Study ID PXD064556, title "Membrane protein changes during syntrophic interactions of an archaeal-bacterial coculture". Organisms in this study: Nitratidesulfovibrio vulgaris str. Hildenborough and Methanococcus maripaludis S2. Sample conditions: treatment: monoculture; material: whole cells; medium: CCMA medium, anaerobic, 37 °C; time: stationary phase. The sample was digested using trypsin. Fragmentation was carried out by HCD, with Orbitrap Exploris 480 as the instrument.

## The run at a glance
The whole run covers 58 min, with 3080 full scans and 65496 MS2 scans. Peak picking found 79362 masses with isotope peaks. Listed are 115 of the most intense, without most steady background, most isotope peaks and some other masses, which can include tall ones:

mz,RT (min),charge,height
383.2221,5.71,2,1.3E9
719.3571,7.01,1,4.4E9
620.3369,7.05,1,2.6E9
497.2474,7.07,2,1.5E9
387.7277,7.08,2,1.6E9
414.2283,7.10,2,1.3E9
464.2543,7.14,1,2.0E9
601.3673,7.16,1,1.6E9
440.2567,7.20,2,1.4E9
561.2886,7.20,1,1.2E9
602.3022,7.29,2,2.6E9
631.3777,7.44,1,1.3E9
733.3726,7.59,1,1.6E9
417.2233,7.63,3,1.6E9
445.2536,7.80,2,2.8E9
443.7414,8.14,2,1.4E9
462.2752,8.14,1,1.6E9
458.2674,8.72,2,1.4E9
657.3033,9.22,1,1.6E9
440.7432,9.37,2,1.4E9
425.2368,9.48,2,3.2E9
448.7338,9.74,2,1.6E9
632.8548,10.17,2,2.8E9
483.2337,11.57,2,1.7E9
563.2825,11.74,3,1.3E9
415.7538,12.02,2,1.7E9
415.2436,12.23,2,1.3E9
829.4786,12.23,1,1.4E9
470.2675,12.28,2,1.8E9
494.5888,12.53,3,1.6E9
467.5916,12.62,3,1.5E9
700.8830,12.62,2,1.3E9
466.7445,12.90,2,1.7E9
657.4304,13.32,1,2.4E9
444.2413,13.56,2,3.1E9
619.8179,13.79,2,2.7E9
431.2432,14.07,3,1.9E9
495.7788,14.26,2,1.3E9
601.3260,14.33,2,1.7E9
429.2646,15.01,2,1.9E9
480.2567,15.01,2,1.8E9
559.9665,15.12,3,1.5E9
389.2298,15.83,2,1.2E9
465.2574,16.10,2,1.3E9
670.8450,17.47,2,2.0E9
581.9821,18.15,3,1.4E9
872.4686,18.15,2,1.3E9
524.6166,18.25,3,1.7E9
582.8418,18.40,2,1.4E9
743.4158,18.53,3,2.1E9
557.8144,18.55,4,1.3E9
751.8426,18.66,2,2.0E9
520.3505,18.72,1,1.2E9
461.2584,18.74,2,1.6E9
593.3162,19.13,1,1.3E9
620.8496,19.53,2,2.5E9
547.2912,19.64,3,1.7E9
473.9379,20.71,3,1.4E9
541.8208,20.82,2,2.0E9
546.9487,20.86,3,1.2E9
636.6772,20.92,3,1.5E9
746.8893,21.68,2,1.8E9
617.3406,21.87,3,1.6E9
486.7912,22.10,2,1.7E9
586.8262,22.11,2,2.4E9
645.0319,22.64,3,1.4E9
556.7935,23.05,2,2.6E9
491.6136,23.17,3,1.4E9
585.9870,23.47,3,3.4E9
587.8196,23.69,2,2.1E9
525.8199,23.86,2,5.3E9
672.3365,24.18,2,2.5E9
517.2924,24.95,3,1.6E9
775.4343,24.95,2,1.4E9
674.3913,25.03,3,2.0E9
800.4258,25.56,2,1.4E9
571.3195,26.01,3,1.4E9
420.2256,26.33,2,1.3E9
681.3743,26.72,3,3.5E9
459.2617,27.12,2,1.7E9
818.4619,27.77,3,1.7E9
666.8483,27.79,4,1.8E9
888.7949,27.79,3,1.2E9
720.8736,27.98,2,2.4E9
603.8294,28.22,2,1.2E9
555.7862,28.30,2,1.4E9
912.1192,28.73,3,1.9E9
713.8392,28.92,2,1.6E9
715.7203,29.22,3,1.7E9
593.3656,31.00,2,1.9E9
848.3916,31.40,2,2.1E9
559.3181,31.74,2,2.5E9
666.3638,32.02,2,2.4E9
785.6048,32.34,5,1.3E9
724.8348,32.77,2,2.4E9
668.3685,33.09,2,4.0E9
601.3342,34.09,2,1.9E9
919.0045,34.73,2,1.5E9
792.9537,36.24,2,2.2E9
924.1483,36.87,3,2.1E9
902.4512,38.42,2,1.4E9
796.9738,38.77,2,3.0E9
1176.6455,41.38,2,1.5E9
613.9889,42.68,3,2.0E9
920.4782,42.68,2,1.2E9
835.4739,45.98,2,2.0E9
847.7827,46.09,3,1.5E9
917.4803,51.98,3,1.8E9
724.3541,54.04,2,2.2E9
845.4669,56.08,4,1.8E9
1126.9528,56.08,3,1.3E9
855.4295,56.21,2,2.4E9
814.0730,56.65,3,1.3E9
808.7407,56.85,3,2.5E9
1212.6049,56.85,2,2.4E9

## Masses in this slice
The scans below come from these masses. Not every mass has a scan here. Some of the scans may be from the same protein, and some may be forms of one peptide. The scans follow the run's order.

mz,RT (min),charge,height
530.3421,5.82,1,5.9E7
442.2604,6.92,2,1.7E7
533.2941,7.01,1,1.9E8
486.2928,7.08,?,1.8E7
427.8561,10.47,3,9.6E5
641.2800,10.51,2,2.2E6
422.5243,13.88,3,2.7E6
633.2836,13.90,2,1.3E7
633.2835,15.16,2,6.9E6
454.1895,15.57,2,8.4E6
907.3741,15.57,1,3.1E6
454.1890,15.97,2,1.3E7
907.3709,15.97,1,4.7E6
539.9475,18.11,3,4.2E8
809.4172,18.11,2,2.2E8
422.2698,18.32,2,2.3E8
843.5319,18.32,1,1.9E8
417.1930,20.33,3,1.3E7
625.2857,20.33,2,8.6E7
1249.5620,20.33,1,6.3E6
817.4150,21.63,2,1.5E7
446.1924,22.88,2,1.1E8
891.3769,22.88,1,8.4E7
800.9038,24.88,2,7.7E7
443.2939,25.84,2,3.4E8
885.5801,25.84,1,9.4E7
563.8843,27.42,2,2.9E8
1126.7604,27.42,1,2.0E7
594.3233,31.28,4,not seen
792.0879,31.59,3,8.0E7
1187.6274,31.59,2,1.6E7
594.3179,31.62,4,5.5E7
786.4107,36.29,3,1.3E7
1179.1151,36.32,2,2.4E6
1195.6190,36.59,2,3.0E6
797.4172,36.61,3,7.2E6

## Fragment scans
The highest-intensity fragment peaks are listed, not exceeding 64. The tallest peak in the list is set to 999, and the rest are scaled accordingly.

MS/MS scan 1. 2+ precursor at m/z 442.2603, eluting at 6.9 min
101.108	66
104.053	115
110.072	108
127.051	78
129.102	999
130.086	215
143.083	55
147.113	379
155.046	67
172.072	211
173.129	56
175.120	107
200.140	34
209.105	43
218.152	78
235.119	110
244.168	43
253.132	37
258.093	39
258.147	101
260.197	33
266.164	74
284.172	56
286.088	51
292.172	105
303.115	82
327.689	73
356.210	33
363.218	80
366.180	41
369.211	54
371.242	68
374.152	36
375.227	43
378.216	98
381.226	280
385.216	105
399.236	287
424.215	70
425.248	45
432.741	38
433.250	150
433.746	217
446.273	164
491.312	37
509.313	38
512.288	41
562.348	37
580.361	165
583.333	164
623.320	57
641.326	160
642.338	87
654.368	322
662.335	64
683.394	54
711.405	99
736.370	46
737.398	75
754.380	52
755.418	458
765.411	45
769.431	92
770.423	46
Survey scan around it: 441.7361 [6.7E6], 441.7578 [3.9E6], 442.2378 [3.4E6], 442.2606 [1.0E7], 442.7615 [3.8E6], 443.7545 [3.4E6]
Candidates:
#1 KTAHSAIR (85%)
Fragment ions: 101.108 a1; 110.072 Imm-H; 175.120 y1; 292.172 y5(2+); 327.689 y6(2+); 369.211 y7-18(2+); 378.216 y7(2+); 433.250 parent-18(2+); 433.746 parent-17(2+); 446.273 y4; 583.333 y5; 654.368 y6; 737.398 y7-18; 755.418 y7

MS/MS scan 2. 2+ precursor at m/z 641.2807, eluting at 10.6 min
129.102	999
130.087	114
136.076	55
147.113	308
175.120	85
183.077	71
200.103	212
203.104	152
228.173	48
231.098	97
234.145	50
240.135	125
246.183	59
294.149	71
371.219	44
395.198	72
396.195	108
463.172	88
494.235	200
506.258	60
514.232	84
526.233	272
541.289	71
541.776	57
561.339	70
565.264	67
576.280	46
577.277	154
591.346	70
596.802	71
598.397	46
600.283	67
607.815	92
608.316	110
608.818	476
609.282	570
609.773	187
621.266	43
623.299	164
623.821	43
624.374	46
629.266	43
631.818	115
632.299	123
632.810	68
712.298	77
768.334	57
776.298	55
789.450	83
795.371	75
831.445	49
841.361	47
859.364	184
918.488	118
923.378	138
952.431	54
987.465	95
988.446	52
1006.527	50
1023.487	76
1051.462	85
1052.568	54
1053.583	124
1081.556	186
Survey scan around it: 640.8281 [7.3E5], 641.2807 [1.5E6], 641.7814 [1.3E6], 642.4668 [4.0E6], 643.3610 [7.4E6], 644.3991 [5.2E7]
Candidates:
#1 TEKFM[Oxidation]DGYM[Oxidation]K (99%)
Fragment ions: 129.102 y1-18; 130.087 y1-17; 136.076 Imm-Y; 147.113 y1; 203.104 a2; 231.098 b2; 294.149 y2; 494.235 y8-64(2+); 506.258 b4; 514.232 y4; 526.233 y8(2+); 565.264 y5-64; 609.282 parent-64(2+); 629.266 y5; 712.298 y6-64; 768.334 b6; 776.298 y6; 859.364 y7-64; 923.378 y7; 987.465 y8-64; 1051.462 y8

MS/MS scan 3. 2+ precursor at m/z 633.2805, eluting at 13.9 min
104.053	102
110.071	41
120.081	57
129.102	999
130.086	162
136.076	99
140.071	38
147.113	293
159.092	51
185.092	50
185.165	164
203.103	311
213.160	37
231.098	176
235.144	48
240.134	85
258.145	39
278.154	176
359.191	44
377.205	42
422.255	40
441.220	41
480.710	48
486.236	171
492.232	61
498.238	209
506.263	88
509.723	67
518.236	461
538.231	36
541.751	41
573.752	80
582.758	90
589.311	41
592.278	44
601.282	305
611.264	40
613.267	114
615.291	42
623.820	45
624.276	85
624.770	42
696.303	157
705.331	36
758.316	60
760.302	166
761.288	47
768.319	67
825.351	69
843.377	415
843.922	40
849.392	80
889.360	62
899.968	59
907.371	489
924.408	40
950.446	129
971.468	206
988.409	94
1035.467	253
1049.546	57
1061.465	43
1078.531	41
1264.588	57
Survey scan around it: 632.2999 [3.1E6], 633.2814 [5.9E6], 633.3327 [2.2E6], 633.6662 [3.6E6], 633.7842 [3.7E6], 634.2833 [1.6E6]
Relative to scan 2, the neutral mass is about 16.00 Da lighter. The peaks in common include scan 2's b2, b4, b6 and y1. Moved by the same mass: that scan's y2 to 278.154, y4 to 498.238, y5 to 613.267, y6 to 760.302, y7 to 907.371.
Candidates:
#1 TEKFM[Oxidation]DGYMK (99%)
Fragment ions: 104.053 Imm-M; 120.081 Imm-F; 129.102 y1-18; 130.086 y1-17; 136.076 Imm-Y; 147.113 y1; 203.103 a2; 231.098 b2; 240.134 int EK-18; 258.145 int EK; 278.154 y2; 359.191 b3; 441.220 y3; 486.236 y8-64(2+); 498.238 y4; 506.263 b4; 509.723 y8-17(2+); 518.236 y8(2+); 538.231 int KFM[Oxidation]D; 573.752 y9-18(2+); 582.758 y9(2+); 601.282 parent-64(2+); 613.267 y5; 624.276 parent-18(2+); 624.770 parent-17(2+); 696.303 y6-64; 760.302 y6; 768.319 b6; 825.351 b7; 843.377 y7-64; 889.360 y7-18; 907.371 y7; 924.408 b8-64; 971.468 y8-64; 988.409 b8; 1035.467 y8
Probable co-eluting peptide: VLGKHVWQTGSNVDTEK, 3+, precursor 633.33. Ions: 213.160 b2; 377.205 y3; 492.232 y4; 849.392 y8; 950.446 y9; 1264.588 y11

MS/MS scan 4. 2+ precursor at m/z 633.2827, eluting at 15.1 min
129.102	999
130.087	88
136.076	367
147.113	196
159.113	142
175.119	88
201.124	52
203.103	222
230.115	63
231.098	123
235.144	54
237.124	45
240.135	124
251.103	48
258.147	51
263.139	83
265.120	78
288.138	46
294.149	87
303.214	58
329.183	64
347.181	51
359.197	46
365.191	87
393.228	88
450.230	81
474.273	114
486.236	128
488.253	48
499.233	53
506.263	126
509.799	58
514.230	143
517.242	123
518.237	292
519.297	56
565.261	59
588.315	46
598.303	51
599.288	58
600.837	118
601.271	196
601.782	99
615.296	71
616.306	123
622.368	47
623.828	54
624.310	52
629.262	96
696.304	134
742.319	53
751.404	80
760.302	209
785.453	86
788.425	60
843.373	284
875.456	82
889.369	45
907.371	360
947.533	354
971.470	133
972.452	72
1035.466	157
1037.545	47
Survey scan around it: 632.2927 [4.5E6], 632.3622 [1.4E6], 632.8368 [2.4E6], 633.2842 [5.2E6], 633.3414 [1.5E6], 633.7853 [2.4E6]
Same precursor as scan 3. A modification may sit on another residue here, which would move the fragments between the two sites. The peaks in common include that scan's b2, b3, b4, y1, y6, y7, y8 and y8(2+).
Candidates:
#1 TEKFMDGYM[Oxidation]K (99%)
Fragment ions: 129.102 y1-18; 130.087 y1-17; 136.076 Imm-Y; 147.113 y1; 203.103 a2; 231.098 b2; 294.149 y2; 359.197 b3; 486.236 y8-64(2+); 488.253 b4-18; 506.263 b4; 514.230 y4; 518.237 y8(2+); 565.261 y5-64; 629.262 y5; 696.304 y6-64; 760.302 y6; 843.373 y7-64; 889.369 y7-18; 907.371 y7; 971.470 y8-64; 1035.466 y8

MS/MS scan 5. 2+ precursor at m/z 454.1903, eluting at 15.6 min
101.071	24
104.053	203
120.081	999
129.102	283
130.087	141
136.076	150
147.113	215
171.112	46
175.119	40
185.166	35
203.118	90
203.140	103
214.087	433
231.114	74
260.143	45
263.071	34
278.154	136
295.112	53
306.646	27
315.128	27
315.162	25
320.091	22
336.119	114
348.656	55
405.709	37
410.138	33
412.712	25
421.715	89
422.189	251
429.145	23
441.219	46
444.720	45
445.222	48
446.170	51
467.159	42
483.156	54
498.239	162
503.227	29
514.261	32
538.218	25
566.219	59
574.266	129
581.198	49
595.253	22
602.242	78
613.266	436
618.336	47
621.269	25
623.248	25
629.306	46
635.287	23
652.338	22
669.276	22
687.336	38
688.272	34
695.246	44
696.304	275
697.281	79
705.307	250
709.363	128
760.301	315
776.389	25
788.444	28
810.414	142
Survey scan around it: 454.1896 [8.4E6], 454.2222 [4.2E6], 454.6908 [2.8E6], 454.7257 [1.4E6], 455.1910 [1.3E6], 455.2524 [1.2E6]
Compared with scan 3, this peptide measures about 358.18 Da lighter. Shared peaks include scan 3's y1, y2, y3, y4, y5 and y6. Shifted by that mass: scan 3's b6 to 410.138 (b3 here), b7 to 467.159 (b4 here).
Candidates:
#1 FM[Oxidation]DGYMK (99%)
Fragment ions: 104.053 Imm-M; 120.081 Imm-F; 129.102 y1-18; 130.087 y1-17; 136.076 Imm-Y; 147.113 y1; 231.114 b2-64; 260.143 y2-18; 263.071 int M[Oxidation]D; 278.154 y2; 295.112 b2; 320.091 int M[Oxidation]DG; 336.119 int DGY; 410.138 b3; 422.189 parent-64(2+); 441.219 y3; 467.159 b4; 483.156 int M[Oxidation]DGY; 498.239 y4; 595.253 y5-18; 613.266 y5; 696.304 y6-64; 760.301 y6

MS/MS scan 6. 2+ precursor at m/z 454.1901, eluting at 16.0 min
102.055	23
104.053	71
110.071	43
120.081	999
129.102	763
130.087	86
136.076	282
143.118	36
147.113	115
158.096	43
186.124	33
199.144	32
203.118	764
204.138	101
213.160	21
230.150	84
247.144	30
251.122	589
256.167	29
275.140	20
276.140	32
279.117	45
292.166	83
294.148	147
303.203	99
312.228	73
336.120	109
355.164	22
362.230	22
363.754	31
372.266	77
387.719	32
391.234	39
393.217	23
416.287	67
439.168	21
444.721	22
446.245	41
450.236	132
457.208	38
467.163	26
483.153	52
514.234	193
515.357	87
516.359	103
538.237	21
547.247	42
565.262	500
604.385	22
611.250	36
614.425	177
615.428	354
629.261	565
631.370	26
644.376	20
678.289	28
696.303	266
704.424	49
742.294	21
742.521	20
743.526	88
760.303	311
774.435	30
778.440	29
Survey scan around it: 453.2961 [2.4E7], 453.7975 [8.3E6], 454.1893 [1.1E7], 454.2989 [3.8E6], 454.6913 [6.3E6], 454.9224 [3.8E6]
Against scan 4, the neutral mass is about 358.19 Da lighter. Shared peaks include that scan's y1, y2, y4, y5 and y6.
Candidates:
#1 FMDGYM[Oxidation]K (99%)
Fragment ions: 104.053 Imm-M; 120.081 Imm-F; 129.102 y1-18; 130.087 y1-17; 136.076 Imm-Y; 147.113 y1; 230.150 y2-64; 251.122 a2; 276.140 y2-18; 279.117 b2; 294.148 y2; 336.120 int DGY; 450.236 y4-64; 457.208 y3; 467.163 int MDGY; 483.153 int DGYM[Oxidation]; 514.234 y4; 565.262 y5-64; 611.250 y5-18; 629.261 y5; 696.303 y6-64; 742.294 y6-18; 760.303 y6
Probable co-eluting peptide: YKVVLVGK, 2+, precursor 453.30. Ions: 292.166 b2; 303.203 y3; 391.234 b3; 416.287 y4; 515.357 y5; 614.425 y6; 742.521 y7

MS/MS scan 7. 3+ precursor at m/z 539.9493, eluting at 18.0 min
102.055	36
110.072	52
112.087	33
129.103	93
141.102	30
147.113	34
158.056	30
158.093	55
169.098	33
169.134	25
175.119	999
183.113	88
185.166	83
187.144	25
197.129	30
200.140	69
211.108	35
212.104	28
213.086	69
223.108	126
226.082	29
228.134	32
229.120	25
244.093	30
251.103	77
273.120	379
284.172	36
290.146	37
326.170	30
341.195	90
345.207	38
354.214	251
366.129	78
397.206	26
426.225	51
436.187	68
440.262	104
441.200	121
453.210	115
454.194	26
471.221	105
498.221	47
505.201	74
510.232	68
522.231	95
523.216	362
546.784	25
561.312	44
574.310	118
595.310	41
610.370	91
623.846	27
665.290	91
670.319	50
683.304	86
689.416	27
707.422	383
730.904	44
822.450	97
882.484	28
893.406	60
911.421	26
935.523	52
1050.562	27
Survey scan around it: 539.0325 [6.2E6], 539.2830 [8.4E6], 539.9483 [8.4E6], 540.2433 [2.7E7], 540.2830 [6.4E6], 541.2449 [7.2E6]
Candidates:
#1 QVENPDLDPAVVGHK (99%)
Fragment ions: 102.055 Imm-E; 110.072 Imm-H; 129.103 y1-18; 147.113 y1; 200.140 a2; 211.108 b2-17; 228.134 b2; 284.172 y2; 326.170 int PDL; 341.195 y3; 354.214 y7(2+); 397.206 int LDPA; 440.262 y4; 441.200 int PDLD; 453.210 b4-18; 454.194 b4-17; 471.221 b4; 561.312 int PAVVGH; 574.310 y11(2+); 610.370 y6; 665.290 b6-18; 683.304 b6; 707.422 y7; 822.450 y8; 893.406 b8-18; 911.421 b8; 935.523 y9; 1050.562 y10

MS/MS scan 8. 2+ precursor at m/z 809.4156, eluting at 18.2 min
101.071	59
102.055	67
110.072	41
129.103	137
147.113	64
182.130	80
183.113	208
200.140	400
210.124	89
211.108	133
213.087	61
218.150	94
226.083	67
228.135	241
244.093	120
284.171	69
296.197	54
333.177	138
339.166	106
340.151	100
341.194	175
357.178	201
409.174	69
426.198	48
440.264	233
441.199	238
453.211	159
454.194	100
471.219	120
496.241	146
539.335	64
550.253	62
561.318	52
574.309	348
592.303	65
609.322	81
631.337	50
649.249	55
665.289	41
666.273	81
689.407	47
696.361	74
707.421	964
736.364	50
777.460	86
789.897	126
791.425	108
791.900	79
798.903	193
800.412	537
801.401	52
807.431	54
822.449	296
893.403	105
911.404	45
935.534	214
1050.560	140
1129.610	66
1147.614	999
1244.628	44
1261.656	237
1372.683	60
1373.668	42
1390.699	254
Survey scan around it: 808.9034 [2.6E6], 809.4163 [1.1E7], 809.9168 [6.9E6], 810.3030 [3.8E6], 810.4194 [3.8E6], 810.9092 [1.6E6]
The same neutral mass as scan 7, in a different charge state and at about the same time. The peaks in common include scan 7's y2, y3, y4, y7, y8, y9, y10 and y11(2+).
Candidates:
#1 QVENPDLDPAVVGHK (99%)
Fragment ions: 101.071 a1; 102.055 Imm-E; 110.072 Imm-H; 129.103 y1-18; 147.113 y1; 200.140 a2; 210.124 b2-18; 211.108 b2-17; 213.087 int PD; 226.083 int EN-18; 228.135 b2; 244.093 int EN; 284.171 y2; 339.166 b3-18; 340.151 b3-17; 341.194 y3; 357.178 b3; 440.264 y4; 441.199 int PDLD; 453.211 b4-18; 454.194 b4-17; 471.219 b4; 539.335 y5; 561.318 int PAVVGH; 574.309 y11(2+); 631.337 y12(2+); 665.289 b6-18; 666.273 b6-17; 707.421 y7; 736.364 b14(2+); 800.412 parent-18(2+); 822.449 y8; 893.403 b8-18; 935.534 y9; 1050.560 y10; 1129.610 y11-18; 1147.614 y11; 1244.628 y12-17; 1261.656 y12; 1372.683 y13-18; 1373.668 y13-17; 1390.699 y13

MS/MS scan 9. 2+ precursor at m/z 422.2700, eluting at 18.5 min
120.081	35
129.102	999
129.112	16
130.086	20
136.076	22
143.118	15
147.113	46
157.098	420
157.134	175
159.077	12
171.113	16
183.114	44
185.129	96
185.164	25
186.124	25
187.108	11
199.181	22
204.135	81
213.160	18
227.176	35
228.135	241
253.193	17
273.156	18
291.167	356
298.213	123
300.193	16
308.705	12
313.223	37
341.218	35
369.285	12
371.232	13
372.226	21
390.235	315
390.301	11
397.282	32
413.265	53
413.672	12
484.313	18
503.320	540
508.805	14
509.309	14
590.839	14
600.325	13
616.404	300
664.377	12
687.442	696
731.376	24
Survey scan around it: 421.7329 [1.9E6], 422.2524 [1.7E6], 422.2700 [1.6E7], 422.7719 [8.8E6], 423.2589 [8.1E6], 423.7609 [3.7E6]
Candidates:
#1 GVAIIVSGK (99%)
Fragment ions: 129.102 a2; 130.086 y1-17; 143.118 int VA-28; 147.113 y1; 157.098 b2; 157.134 int AI-28; 171.113 int VA; 185.129 int AI; 185.164 int IV-28; 186.124 y2-18; 187.108 y2-17; 199.181 int II-28; 204.135 y2; 213.160 int IV; 227.176 int II; 228.135 b3; 273.156 y3-18; 291.167 y3; 298.213 int AII; 300.193 y6-17(2+); 308.705 y6(2+); 313.223 a4; 341.218 b4; 372.226 y4-18; 390.235 y4; 397.282 int VAII; 413.265 parent-18(2+); 503.320 y5; 616.404 y6; 687.442 y7

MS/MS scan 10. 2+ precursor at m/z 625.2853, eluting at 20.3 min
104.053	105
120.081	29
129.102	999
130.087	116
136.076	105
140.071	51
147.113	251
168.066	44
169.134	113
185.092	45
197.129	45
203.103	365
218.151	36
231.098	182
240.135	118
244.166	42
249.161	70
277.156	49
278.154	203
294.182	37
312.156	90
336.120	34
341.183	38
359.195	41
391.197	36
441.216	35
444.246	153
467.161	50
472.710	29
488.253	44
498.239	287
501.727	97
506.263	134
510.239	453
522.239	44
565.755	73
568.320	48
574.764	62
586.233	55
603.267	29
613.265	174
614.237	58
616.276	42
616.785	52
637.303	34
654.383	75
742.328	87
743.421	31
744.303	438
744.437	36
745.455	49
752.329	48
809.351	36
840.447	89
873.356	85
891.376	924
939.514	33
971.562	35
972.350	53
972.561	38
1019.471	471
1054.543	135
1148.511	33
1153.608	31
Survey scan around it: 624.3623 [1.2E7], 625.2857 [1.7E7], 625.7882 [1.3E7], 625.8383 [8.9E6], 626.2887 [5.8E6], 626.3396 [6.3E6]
Compared with scan 3, the neutral mass is about 15.99 Da lighter. Shared peaks include that scan's b2, b3, b4, y1, y2, y3, y4 and y5. Moved by the same mass: that scan's b6 to 752.329, b7 to 809.351, y6 to 744.303, y7 to 891.376, y8 to 1019.471.
Candidates:
#1 TEKFMDGYMK (99%)
Fragment ions: 104.053 Imm-M; 120.081 Imm-F; 129.102 y1-18; 130.087 y1-17; 136.076 Imm-Y; 147.113 y1; 203.103 a2; 231.098 b2; 278.154 y2; 336.120 int DGY; 341.183 b3-18; 359.195 b3; 441.216 y3; 467.161 int MDGY; 488.253 b4-18; 498.239 y4; 501.727 y8-17(2+); 506.263 b4; 510.239 y8(2+); 522.239 int KFMD; 565.755 y9-18(2+); 574.764 y9(2+); 613.265 y5; 616.276 parent-18(2+); 637.303 b5; 744.303 y6; 752.329 b6; 809.351 b7; 891.376 y7; 1019.471 y8; 1148.511 y9

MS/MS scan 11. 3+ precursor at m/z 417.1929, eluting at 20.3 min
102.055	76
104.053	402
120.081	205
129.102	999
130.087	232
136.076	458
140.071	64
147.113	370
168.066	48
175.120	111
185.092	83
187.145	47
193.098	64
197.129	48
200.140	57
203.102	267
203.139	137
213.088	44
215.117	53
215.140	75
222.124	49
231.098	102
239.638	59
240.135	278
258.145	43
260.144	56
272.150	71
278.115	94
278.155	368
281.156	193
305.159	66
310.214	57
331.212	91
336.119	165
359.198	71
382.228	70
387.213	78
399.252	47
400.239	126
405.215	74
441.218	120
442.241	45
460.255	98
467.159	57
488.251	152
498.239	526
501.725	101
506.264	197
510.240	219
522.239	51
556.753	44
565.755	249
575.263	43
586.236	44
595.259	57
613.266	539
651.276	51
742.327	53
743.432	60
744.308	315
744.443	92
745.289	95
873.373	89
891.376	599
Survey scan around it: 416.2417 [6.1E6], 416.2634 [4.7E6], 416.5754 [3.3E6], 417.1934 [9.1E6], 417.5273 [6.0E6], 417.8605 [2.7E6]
The same neutral mass as scan 10, at another charge and at about the same time. Recurring here: scan 10's y1, y2, y3, y4, y5, y6, y7 and y8(2+).
Candidates:
#1 TEKFMDGYMK (99%)
Fragment ions: 102.055 Imm-E; 104.053 Imm-M; 120.081 Imm-F; 129.102 y1-18; 130.087 y1-17; 136.076 Imm-Y; 147.113 y1; 203.102 a2; 213.088 b2-18; 231.098 b2; 240.135 int EK-18; 258.145 int EK; 260.144 y2-18; 278.155 y2; 336.119 int DGY; 359.198 b3; 405.215 int EKF; 441.218 y3; 467.159 int MDGY; 488.251 b4-18; 498.239 y4; 501.725 y8-17(2+); 506.264 b4; 510.240 y8(2+); 522.239 int KFMD; 565.755 y9-18(2+); 595.259 y5-18; 613.266 y5; 744.308 y6; 873.373 y7-18; 891.376 y7

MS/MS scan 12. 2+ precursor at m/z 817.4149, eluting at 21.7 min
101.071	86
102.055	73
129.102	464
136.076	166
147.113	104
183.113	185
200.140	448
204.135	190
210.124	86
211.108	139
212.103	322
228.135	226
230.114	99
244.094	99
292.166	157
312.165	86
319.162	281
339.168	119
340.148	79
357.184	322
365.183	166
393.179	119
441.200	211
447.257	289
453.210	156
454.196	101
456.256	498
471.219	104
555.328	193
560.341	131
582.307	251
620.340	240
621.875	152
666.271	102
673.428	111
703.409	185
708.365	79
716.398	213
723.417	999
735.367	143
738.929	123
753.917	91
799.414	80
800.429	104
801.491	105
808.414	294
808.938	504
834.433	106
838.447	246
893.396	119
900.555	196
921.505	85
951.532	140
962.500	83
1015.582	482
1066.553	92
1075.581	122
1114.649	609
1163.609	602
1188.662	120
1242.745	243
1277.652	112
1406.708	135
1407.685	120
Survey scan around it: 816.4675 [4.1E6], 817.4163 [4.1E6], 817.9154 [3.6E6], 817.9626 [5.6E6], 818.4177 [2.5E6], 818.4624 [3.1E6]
Against scan 7, the neutral mass is about 15.99 Da heavier. Recurring here: that scan's b2, b4 and y1. Moved by the same mass: scan 7's y3 to 357.184, y4 to 456.256, y7 to 723.417, y8 to 838.447, y9 to 951.532.
Candidates:
#1 QVENPDLDPAVVGH[Oxidation]K (70%)
Fragment ions: 101.071 a1; 102.055 Imm-E; 129.102 y1-18; 147.113 y1; 200.140 a2; 210.124 b2-18; 211.108 b2-17; 212.103 int NP; 228.135 b2; 244.094 int EN; 339.168 b3-18; 340.148 b3-17; 357.184 y3; 441.200 int PDLD; 453.210 b4-18; 454.196 b4-17; 456.256 y4; 471.219 b4; 555.328 y5; 582.307 y11(2+); 666.271 b6-17; 723.417 y7; 735.367 b14-18(2+); 808.414 parent-18(2+); 838.447 y8; 893.396 b8-18; 951.532 y9; 1066.553 y10; 1163.609 y11; 1277.652 b12; 1406.708 y13

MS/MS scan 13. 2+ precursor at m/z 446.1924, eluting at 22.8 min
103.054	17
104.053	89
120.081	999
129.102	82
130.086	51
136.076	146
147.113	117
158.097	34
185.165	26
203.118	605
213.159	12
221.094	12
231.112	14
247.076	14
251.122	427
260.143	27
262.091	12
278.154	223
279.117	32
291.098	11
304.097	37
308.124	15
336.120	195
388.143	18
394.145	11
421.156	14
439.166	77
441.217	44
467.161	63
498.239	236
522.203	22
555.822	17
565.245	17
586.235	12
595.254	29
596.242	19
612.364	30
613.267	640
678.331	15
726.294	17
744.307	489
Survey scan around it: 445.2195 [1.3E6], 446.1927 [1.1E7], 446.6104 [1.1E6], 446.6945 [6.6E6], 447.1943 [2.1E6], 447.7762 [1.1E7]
Against scan 6, this peptide measures about 16.00 Da lighter. Shared peaks include scan 6's b2 and y1. Shifted by that mass: scan 6's y2 to 278.154, y3 to 441.217, y4 to 498.239, y5 to 613.267, y6 to 744.307.
Candidates:
#1 FMDGYMK (99%)
Fragment ions: 104.053 Imm-M; 120.081 Imm-F; 129.102 y1-18; 130.086 y1-17; 136.076 Imm-Y; 147.113 y1; 221.094 int GY; 247.076 int MD; 251.122 a2; 260.143 y2-18; 278.154 y2; 279.117 b2; 304.097 int MDG; 336.120 int DGY; 394.145 b3; 441.217 y3; 467.161 int MDGY; 498.239 y4; 595.254 y5-18; 596.242 y5-17; 613.267 y5; 726.294 y6-18; 744.307 y6

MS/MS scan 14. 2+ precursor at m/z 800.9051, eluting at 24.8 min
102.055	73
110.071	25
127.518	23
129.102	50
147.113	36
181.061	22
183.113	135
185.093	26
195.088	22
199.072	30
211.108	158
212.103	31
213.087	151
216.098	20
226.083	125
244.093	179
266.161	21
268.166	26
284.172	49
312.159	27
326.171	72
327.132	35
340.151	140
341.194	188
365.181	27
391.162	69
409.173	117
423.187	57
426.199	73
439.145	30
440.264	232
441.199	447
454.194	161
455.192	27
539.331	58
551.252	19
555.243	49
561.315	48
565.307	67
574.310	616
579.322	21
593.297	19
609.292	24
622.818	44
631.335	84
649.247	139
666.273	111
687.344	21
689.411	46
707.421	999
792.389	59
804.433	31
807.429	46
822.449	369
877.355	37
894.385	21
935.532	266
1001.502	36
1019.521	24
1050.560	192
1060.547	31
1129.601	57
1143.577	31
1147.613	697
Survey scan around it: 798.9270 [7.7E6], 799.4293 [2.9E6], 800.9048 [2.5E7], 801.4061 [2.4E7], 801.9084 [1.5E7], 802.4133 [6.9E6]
Relative to scan 8, this peptide measures about 17.02 Da lighter. Recurring here: that scan's y5, y7, y8, y9, y10, y11, y11(2+) and y12(2+). Moved by the same mass: that scan's b2 to 211.108, b3 to 340.151, b4 to 454.194.
Candidates:
#1 [Gln->pyro-Glu]-QVENPDLDPAVVGHK (99%)
Fragment ions: 102.055 Imm-E; 110.071 Imm-H; 129.102 y1-18; 147.113 y1; 183.113 a2; 185.093 int PD-28; 195.088 int GH; 211.108 b2; 212.103 int NP; 213.087 int PD; 216.098 int EN-28; 226.083 int EN-18; 244.093 int EN; 266.161 y2-18; 268.166 int PAV; 284.172 y2; 312.159 a3; 326.171 int PDL; 327.132 int NPD; 340.151 b3; 341.194 y3; 426.199 a4; 440.264 y4; 441.199 int PDLD; 454.194 b4; 539.331 y5; 551.252 b5; 561.315 int PAVVGH; 565.307 y11-18(2+); 574.310 y11(2+); 609.292 int PDLDPA; 622.818 y12-17(2+); 631.335 y12(2+); 649.247 b6-17; 666.273 b6; 687.344 y13-17(2+); 707.421 y7; 792.389 parent-17(2+); 804.433 y8-18; 822.449 y8; 877.355 b8-17; 894.385 b8; 935.532 y9; 1050.560 y10; 1129.601 y11-18; 1147.613 y11

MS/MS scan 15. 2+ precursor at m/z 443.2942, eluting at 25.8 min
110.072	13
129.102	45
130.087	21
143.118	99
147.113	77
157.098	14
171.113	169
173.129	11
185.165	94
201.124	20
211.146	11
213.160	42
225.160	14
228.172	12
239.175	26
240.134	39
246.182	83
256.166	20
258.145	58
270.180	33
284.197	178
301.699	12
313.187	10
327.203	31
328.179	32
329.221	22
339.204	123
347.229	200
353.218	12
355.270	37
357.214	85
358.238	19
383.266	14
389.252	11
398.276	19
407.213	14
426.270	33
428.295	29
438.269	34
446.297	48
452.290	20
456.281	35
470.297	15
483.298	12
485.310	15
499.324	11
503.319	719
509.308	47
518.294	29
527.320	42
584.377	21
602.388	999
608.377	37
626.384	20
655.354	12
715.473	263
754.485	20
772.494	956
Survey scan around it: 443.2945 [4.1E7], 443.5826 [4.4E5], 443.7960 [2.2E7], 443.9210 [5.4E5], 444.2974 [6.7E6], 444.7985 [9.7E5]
Candidates:
#1 LGIVGVTVK (99%)
Fragment ions: 129.102 y1-18; 130.087 y1-17; 143.118 a2; 147.113 y1; 157.098 int VG; 171.113 b2; 173.129 int VT-28; 185.165 int IV-28; 201.124 int VT; 213.160 int IV; 228.172 y2-18; 240.134 int GVT-18; 246.182 y2; 256.166 int VGV; 258.145 int GVT; 270.180 int GIV; 284.197 b3; 301.699 y6(2+); 327.203 int GIVG; 329.221 y3-18; 347.229 y3; 355.270 a4; 357.214 int VGVT; 358.238 y7(2+); 383.266 b4; 446.297 y4; 485.310 y5-18; 503.319 y5; 584.377 y6-18; 602.388 y6; 715.473 y7; 754.485 y8-18; 772.494 y8

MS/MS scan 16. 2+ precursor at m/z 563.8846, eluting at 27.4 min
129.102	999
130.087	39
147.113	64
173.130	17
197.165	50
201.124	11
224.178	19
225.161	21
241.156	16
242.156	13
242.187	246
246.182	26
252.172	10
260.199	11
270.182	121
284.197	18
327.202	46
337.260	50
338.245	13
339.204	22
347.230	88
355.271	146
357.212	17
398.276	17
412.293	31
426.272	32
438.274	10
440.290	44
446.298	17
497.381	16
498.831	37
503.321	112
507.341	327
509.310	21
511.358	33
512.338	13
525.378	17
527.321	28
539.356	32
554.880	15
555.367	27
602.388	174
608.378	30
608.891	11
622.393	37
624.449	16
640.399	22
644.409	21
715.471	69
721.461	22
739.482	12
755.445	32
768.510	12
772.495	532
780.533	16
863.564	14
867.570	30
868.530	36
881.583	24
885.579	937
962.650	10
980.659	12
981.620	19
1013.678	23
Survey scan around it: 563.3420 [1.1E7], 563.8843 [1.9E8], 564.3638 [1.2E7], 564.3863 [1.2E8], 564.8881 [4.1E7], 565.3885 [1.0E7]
Against scan 15, the neutral mass is about 241.18 Da heavier. The peaks in common include that scan's y1, y2, y3, y4, y5, y6, y7 and y8. Shifted by that mass: that scan's b2 to 412.293 (b4 here), b3 to 525.378 (b5 here), b4 to 624.449 (b6 here).
Candidates:
#1 LKLGIVGVTVK (99%)
Fragment ions: 129.102 y1-18; 130.087 y1-17; 147.113 y1; 173.130 int VT-28; 201.124 int VT; 224.178 b2-18; 225.161 b2-17; 242.187 b2; 246.182 y2; 270.182 int GIV; 284.197 int LGI; 327.202 int GIVG; 337.260 b3-18; 338.245 b3-17; 347.230 y3; 355.271 b3; 357.212 int VGVT; 412.293 b4; 446.298 y4; 497.381 a5; 498.831 y10-17(2+); 503.321 y5; 507.341 y10(2+); 525.378 b5; 554.880 parent-18(2+); 555.367 parent-17(2+); 602.388 y6; 624.449 b6; 715.471 y7; 772.495 y8; 780.533 b8; 867.570 y9-18; 881.583 b9; 885.579 y9; 962.650 b10-18; 980.659 b10; 1013.678 y10

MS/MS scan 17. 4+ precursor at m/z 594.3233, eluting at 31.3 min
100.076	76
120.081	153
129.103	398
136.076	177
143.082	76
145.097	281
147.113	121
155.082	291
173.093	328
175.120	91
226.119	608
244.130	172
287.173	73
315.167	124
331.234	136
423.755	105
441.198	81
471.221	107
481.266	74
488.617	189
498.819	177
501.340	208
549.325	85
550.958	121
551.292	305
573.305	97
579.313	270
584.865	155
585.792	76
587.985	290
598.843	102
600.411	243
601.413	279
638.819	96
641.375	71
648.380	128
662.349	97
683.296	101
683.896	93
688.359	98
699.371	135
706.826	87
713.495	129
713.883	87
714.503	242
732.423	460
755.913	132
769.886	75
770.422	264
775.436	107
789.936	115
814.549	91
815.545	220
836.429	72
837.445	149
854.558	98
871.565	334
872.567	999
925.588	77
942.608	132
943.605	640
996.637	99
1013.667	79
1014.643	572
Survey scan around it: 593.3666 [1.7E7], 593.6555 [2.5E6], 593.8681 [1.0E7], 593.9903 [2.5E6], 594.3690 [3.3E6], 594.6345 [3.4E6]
Relative to scan 7, this peptide measures about 756.44 Da heavier. The peaks in common include scan 7's b4 and b6. Moved by the same mass, divided by the ion's charge: that scan's y7(2+) to 732.423 (y14(2+) here).
Candidates:
#1 QVENPDLDPAVVGHKIASSLER (90%)
Fragment ions: 175.120 y1; 244.130 y4-17(2+); 471.221 b4; 488.617 y14(3+); 573.305 y5-18; 598.843 y11(2+); 648.380 y12(2+); 662.349 y6; 683.296 b6; 683.896 y13(2+); 732.423 y14(2+); 775.436 y7; 789.936 y15(2+)
Probable co-eluting peptide: ATAAGTIVGIALK, 2+, precursor 593.37. Ions: 147.113 y1; 173.093 b2; 315.167 b4; 331.234 y3; 501.340 y5; 600.411 y6; 713.495 y7; 871.565 y9

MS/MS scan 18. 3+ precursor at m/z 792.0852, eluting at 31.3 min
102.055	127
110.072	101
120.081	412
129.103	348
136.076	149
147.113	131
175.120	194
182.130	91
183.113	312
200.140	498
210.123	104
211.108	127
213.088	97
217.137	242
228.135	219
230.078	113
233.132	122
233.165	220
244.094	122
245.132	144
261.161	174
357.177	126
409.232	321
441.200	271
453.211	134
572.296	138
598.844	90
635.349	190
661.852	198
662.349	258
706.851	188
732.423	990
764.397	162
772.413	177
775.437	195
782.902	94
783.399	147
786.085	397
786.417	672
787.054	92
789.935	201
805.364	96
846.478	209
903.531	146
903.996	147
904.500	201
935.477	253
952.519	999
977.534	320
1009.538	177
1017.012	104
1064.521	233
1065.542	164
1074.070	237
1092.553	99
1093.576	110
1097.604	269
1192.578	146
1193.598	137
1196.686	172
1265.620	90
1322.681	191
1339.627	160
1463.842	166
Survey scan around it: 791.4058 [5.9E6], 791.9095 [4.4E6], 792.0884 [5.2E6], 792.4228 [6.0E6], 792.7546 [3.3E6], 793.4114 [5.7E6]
Same neutral mass as scan 17, at another charge and at about the same time. Shared peaks include that scan's y1, y6, y7, y11(2+), y14(2+) and y15(2+).
Candidates:
#1 QVENPDLDPAVVGHKIASSLER (99%)
Fragment ions: 102.055 Imm-E; 110.072 Imm-H; 175.120 y1; 200.140 a2; 210.123 b2-18; 211.108 b2-17; 213.088 int PD; 228.135 b2; 244.094 int EN; 357.177 b3; 441.200 int PDLD; 453.211 b4-18; 598.844 y11(2+); 662.349 y6; 732.423 y14(2+); 775.437 y7; 786.085 parent-18(3+); 786.417 parent-17(3+); 789.935 y15(2+); 846.478 y16(2+); 903.531 y8; 903.996 y17(2+); 904.500 y17(2+)+i; 952.519 y18(2+); 1009.538 y19(2+); 1065.542 y20-17(2+); 1074.070 y20(2+); 1097.604 y10; 1196.686 y11; 1463.842 y14

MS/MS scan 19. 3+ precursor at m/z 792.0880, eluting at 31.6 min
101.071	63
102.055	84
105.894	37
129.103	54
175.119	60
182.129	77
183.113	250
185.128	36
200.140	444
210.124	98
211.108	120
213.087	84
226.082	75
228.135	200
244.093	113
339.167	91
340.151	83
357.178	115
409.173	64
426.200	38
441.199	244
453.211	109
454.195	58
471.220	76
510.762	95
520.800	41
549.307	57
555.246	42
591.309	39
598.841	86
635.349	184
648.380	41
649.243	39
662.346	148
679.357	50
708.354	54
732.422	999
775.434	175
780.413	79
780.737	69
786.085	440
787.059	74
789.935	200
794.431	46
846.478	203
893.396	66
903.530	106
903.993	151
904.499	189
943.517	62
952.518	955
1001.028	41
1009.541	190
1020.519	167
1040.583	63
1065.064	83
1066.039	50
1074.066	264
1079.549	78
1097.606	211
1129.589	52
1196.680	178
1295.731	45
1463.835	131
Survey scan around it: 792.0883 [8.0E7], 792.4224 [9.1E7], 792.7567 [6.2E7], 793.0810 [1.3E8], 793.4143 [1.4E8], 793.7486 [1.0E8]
Same precursor as scan 18 and at about the same time. Recurring here: that scan's y14, y14(2+), y15(2+), y16(2+), y17(2+), y18(2+), y19(2+) and y20(2+).
Candidates:
#1 QVENPDLDPAVVGHKIASSLER (99%)
Fragment ions: 101.071 a1; 102.055 Imm-E; 175.119 y1; 185.128 int IA; 200.140 a2; 210.124 b2-18; 211.108 b2-17; 213.087 int PD; 226.082 int EN-18; 228.135 b2; 244.093 int EN; 339.167 b3-18; 340.151 b3-17; 357.178 b3; 441.199 int PDLD; 453.211 b4-18; 454.195 b4-17; 471.220 b4; 520.800 y9(2+); 549.307 y10(2+); 591.309 y5; 598.841 y11(2+); 648.380 y12(2+); 662.346 y6; 732.422 y14(2+); 775.434 y7; 786.085 parent-18(3+); 789.935 y15(2+); 846.478 y16(2+); 893.396 b8-18; 903.530 y8; 903.993 y17(2+); 904.499 y17(2+)+i; 943.517 y18-18(2+); 952.518 y18(2+); 1001.028 y19-17(2+); 1009.541 y19(2+); 1040.583 y9; 1065.064 y20-18(2+); 1074.066 y20(2+); 1097.606 y10; 1196.680 y11; 1295.731 y12; 1463.835 y14

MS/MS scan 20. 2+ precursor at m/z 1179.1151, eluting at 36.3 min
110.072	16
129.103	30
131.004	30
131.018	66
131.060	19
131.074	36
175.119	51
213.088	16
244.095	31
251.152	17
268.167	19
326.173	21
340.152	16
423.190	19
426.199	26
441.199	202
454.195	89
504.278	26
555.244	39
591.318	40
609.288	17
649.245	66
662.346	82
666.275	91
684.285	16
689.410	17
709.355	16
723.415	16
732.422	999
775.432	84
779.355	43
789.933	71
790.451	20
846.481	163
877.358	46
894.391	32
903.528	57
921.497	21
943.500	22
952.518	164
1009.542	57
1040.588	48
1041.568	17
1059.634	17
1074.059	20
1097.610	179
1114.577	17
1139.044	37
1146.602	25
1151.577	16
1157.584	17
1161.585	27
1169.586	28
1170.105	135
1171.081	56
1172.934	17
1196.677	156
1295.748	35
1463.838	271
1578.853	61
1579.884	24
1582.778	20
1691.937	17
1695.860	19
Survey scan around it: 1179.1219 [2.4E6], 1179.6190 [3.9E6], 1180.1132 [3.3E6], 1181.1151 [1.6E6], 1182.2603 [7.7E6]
Relative to scan 18, this peptide measures about 17.02 Da lighter. The peaks in common include that scan's y11, y14, y14(2+), y15(2+), y16(2+), y18(2+), y19(2+) and y20(2+). Moved by the same mass: scan 18's b3 to 340.152.
Candidates:
#1 [Gln->pyro-Glu]-QVENPDLDPAVVGHKIASSLER (99%)
Fragment ions: 110.072 Imm-H; 175.119 y1; 213.088 int PD; 244.095 int EN; 268.167 int PAV; 326.173 int PDL; 340.152 b3; 426.199 a4; 441.199 int PDLD; 454.195 b4; 504.278 y4; 591.318 y5; 609.288 int PDLDPA; 649.245 b6-17; 662.346 y6; 666.275 b6; 723.415 y14-18(2+); 732.422 y14(2+); 775.432 y7; 779.355 b7; 789.933 y15(2+); 846.481 y16(2+); 877.358 b8-17; 894.391 b8; 903.528 y8; 943.500 y18-18(2+); 952.518 y18(2+); 1009.542 y19(2+); 1040.588 y9; 1074.059 y20(2+); 1097.610 y10; 1114.577 y21-18(2+); 1170.105 parent-18(2+); 1196.677 y11; 1295.748 y12; 1463.838 y14; 1578.853 y15; 1582.778 b15; 1691.937 y16; 1695.860 b16

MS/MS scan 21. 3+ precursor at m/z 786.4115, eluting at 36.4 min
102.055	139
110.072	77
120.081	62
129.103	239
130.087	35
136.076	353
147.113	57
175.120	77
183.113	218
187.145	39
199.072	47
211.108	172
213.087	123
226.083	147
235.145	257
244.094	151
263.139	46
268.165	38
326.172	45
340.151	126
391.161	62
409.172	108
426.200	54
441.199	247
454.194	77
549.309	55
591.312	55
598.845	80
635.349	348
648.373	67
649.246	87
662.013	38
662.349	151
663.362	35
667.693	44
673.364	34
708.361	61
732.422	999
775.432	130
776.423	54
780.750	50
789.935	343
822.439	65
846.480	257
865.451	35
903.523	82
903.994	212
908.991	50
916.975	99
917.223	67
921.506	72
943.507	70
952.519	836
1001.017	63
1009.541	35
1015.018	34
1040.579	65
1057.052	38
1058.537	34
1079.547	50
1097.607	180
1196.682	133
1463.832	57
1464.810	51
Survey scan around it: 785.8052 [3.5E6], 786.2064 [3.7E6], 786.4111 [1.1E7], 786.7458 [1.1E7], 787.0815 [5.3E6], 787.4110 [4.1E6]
Same neutral mass as scan 20, at another charge and at about the same time. The peaks in common include that scan's y10, y11, y14, y14(2+), y15(2+), y16(2+), y18(2+) and y19(2+).
Candidates:
#1 [Gln->pyro-Glu]-QVENPDLDPAVVGHKIASSLER (99%)
Fragment ions: 102.055 Imm-E; 110.072 Imm-H; 175.120 y1; 183.113 a2; 211.108 b2; 213.087 int PD; 226.083 int EN-18; 244.094 int EN; 268.165 int PAV; 326.172 int PDL; 340.151 b3; 426.200 a4; 441.199 int PDLD; 454.194 b4; 549.309 y10(2+); 591.312 y5; 598.845 y11(2+); 648.373 y12(2+); 649.246 b6-17; 662.349 y6; 673.364 y19(3+); 732.422 y14(2+); 775.432 y7; 789.935 y15(2+); 846.480 y16(2+); 903.523 y8; 903.994 y17(2+); 943.507 y18-18(2+); 952.519 y18(2+); 1009.541 y19(2+); 1040.579 y9; 1097.607 y10; 1196.682 y11; 1463.832 y14

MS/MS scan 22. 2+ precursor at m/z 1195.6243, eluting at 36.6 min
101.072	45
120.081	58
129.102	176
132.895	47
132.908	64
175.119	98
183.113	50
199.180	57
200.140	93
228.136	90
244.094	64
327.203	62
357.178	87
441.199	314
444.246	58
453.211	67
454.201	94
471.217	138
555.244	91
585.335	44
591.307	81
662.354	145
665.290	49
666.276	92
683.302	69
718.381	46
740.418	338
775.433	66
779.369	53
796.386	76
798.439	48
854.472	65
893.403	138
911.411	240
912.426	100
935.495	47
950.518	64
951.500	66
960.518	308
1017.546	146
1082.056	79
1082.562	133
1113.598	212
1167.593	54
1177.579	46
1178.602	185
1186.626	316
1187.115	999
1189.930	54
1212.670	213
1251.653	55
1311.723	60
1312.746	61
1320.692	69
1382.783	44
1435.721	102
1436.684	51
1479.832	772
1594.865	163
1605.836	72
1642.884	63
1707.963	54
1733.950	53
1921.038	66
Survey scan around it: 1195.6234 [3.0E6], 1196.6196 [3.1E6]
Compared with scan 17, the neutral mass is about 15.97 Da heavier. The peaks in common include scan 17's b4, b6, y1, y6 and y7. Moved by the same mass, divided by the ion's charge: scan 17's y14(2+) to 740.418.
Candidates:
#1 QVENPDLDPAVVGH[Oxidation]KIASSLER (70%)
Fragment ions: 101.072 a1; 175.119 y1; 200.140 a2; 228.136 b2; 244.094 int EN; 327.203 int AVVG; 357.178 b3; 441.199 int PDLD; 453.211 b4-18; 454.201 b4-17; 471.217 b4; 591.307 y5; 662.354 y6; 665.290 b6-18; 666.276 b6-17; 683.302 b6; 740.418 y14(2+); 775.433 y7; 779.369 b7-17; 796.386 b7; 854.472 y16(2+); 893.403 b8-18; 911.411 b8; 951.500 y18-18(2+); 960.518 y18(2+); 1017.546 y19(2+); 1082.056 y20(2+); 1082.562 y20(2+)+i; 1113.598 y10; 1186.626 parent-18(2+); 1187.115 parent-17(2+); 1212.670 y11; 1311.723 y12; 1382.783 y13; 1479.832 y14; 1594.865 y15; 1707.963 y16

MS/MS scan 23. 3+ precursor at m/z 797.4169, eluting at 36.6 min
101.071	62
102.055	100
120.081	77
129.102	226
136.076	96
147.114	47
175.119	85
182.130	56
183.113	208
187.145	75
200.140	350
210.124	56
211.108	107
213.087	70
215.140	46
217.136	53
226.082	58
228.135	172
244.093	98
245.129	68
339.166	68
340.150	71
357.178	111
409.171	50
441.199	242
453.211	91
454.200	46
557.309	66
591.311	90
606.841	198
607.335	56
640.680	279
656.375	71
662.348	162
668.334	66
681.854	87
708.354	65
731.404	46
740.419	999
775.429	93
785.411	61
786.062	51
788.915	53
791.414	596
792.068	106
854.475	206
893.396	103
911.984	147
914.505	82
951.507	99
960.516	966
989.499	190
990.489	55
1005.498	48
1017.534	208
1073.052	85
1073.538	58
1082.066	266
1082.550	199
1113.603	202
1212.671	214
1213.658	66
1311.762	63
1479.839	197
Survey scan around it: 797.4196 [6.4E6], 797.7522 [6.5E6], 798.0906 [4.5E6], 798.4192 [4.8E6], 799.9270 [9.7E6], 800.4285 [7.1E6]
Compared with scan 17, the neutral mass is about 15.96 Da heavier. Shared peaks include that scan's y1, y6 and y7. Shifted by that mass, divided by the ion's charge: that scan's y12(2+) to 656.375, y14(2+) to 740.419.
Candidates:
#1 QVENPDLDPAVVGH[Oxidation]KIASSLER (70%)
Fragment ions: 101.071 a1; 102.055 Imm-E; 175.119 y1; 200.140 a2; 210.124 b2-18; 211.108 b2-17; 213.087 int PD; 226.082 int EN-18; 228.135 b2; 244.093 int EN; 339.166 b3-18; 340.150 b3-17; 357.178 b3; 441.199 int PDLD; 453.211 b4-18; 557.309 y10(2+); 591.311 y5; 606.841 y11(2+); 656.375 y12(2+); 662.348 y6; 740.419 y14(2+); 775.429 y7; 791.414 parent-18(3+); 854.475 y16(2+); 893.396 b8-18; 911.984 y17(2+); 951.507 y18-18(2+); 960.516 y18(2+); 1017.534 y19(2+); 1073.052 y20-18(2+); 1073.538 y20-17(2+); 1082.066 y20(2+); 1113.603 y10; 1212.671 y11; 1479.839 y14

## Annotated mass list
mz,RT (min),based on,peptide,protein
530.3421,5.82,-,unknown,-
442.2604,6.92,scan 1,KTAHSAIR,rps3
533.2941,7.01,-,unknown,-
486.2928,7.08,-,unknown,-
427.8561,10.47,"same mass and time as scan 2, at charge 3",TEKFM[Oxidation]DGYM[Oxidation]K,rps3
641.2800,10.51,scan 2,TEKFM[Oxidation]DGYM[Oxidation]K,rps3
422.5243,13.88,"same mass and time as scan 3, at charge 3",TEKFM[Oxidation]DGYMK,rps3
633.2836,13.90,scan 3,TEKFM[Oxidation]DGYMK,rps3
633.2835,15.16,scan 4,TEKFMDGYM[Oxidation]K,rps3
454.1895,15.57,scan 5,FM[Oxidation]DGYMK,rps3
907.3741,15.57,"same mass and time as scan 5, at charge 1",FM[Oxidation]DGYMK,rps3
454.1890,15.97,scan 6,FMDGYM[Oxidation]K,rps3
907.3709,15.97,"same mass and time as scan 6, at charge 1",FMDGYM[Oxidation]K,rps3
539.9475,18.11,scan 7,QVENPDLDPAVVGHK,rps3
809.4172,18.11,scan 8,QVENPDLDPAVVGHK,rps3
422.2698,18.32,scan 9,GVAIIVSGK,rps3
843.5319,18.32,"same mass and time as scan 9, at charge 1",GVAIIVSGK,rps3
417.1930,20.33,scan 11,TEKFMDGYMK,rps3
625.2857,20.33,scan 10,TEKFMDGYMK,rps3
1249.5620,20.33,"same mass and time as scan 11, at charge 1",TEKFMDGYMK,rps3
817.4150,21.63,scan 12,QVENPDLDPAVVGH[Oxidation]K (uncertain),"rps3, if the peptide is right"
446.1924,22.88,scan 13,FMDGYMK,rps3
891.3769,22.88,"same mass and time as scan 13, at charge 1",FMDGYMK,rps3
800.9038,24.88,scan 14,[Gln->pyro-Glu]-QVENPDLDPAVVGHK,rps3
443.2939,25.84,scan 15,LGIVGVTVK,rps3
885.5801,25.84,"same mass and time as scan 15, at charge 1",LGIVGVTVK,rps3
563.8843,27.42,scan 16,LKLGIVGVTVK,rps3
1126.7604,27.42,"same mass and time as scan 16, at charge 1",LKLGIVGVTVK,rps3
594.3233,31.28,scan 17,QVENPDLDPAVVGHKIASSLER,rps3
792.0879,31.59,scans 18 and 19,QVENPDLDPAVVGHKIASSLER,rps3
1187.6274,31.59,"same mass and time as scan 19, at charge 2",QVENPDLDPAVVGHKIASSLER,rps3
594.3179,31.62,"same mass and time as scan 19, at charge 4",QVENPDLDPAVVGHKIASSLER,rps3
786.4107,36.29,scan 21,[Gln->pyro-Glu]-QVENPDLDPAVVGHKIASSLER,rps3
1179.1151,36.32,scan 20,[Gln->pyro-Glu]-QVENPDLDPAVVGHKIASSLER,rps3
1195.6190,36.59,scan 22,QVENPDLDPAVVGH[Oxidation]KIASSLER (uncertain),"rps3, if the peptide is right"
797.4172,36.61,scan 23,QVENPDLDPAVVGH[Oxidation]KIASSLER (uncertain),"rps3, if the peptide is right"

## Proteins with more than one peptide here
- Scans 1, 2, 3, 4, 5, 6, 7, 8, 9, 10, 11, 13, 14, 15, 16, 17, 18, 19, 20 and 21: 8 peptides of Small ribosomal subunit protein uS3 (rps3, Q6LXE7). These scans cover residues 83-104, 110-117, 126-134, 142-151 and 170-180 of its 211 residues. Scans 12, 22 and 23 may belong here too.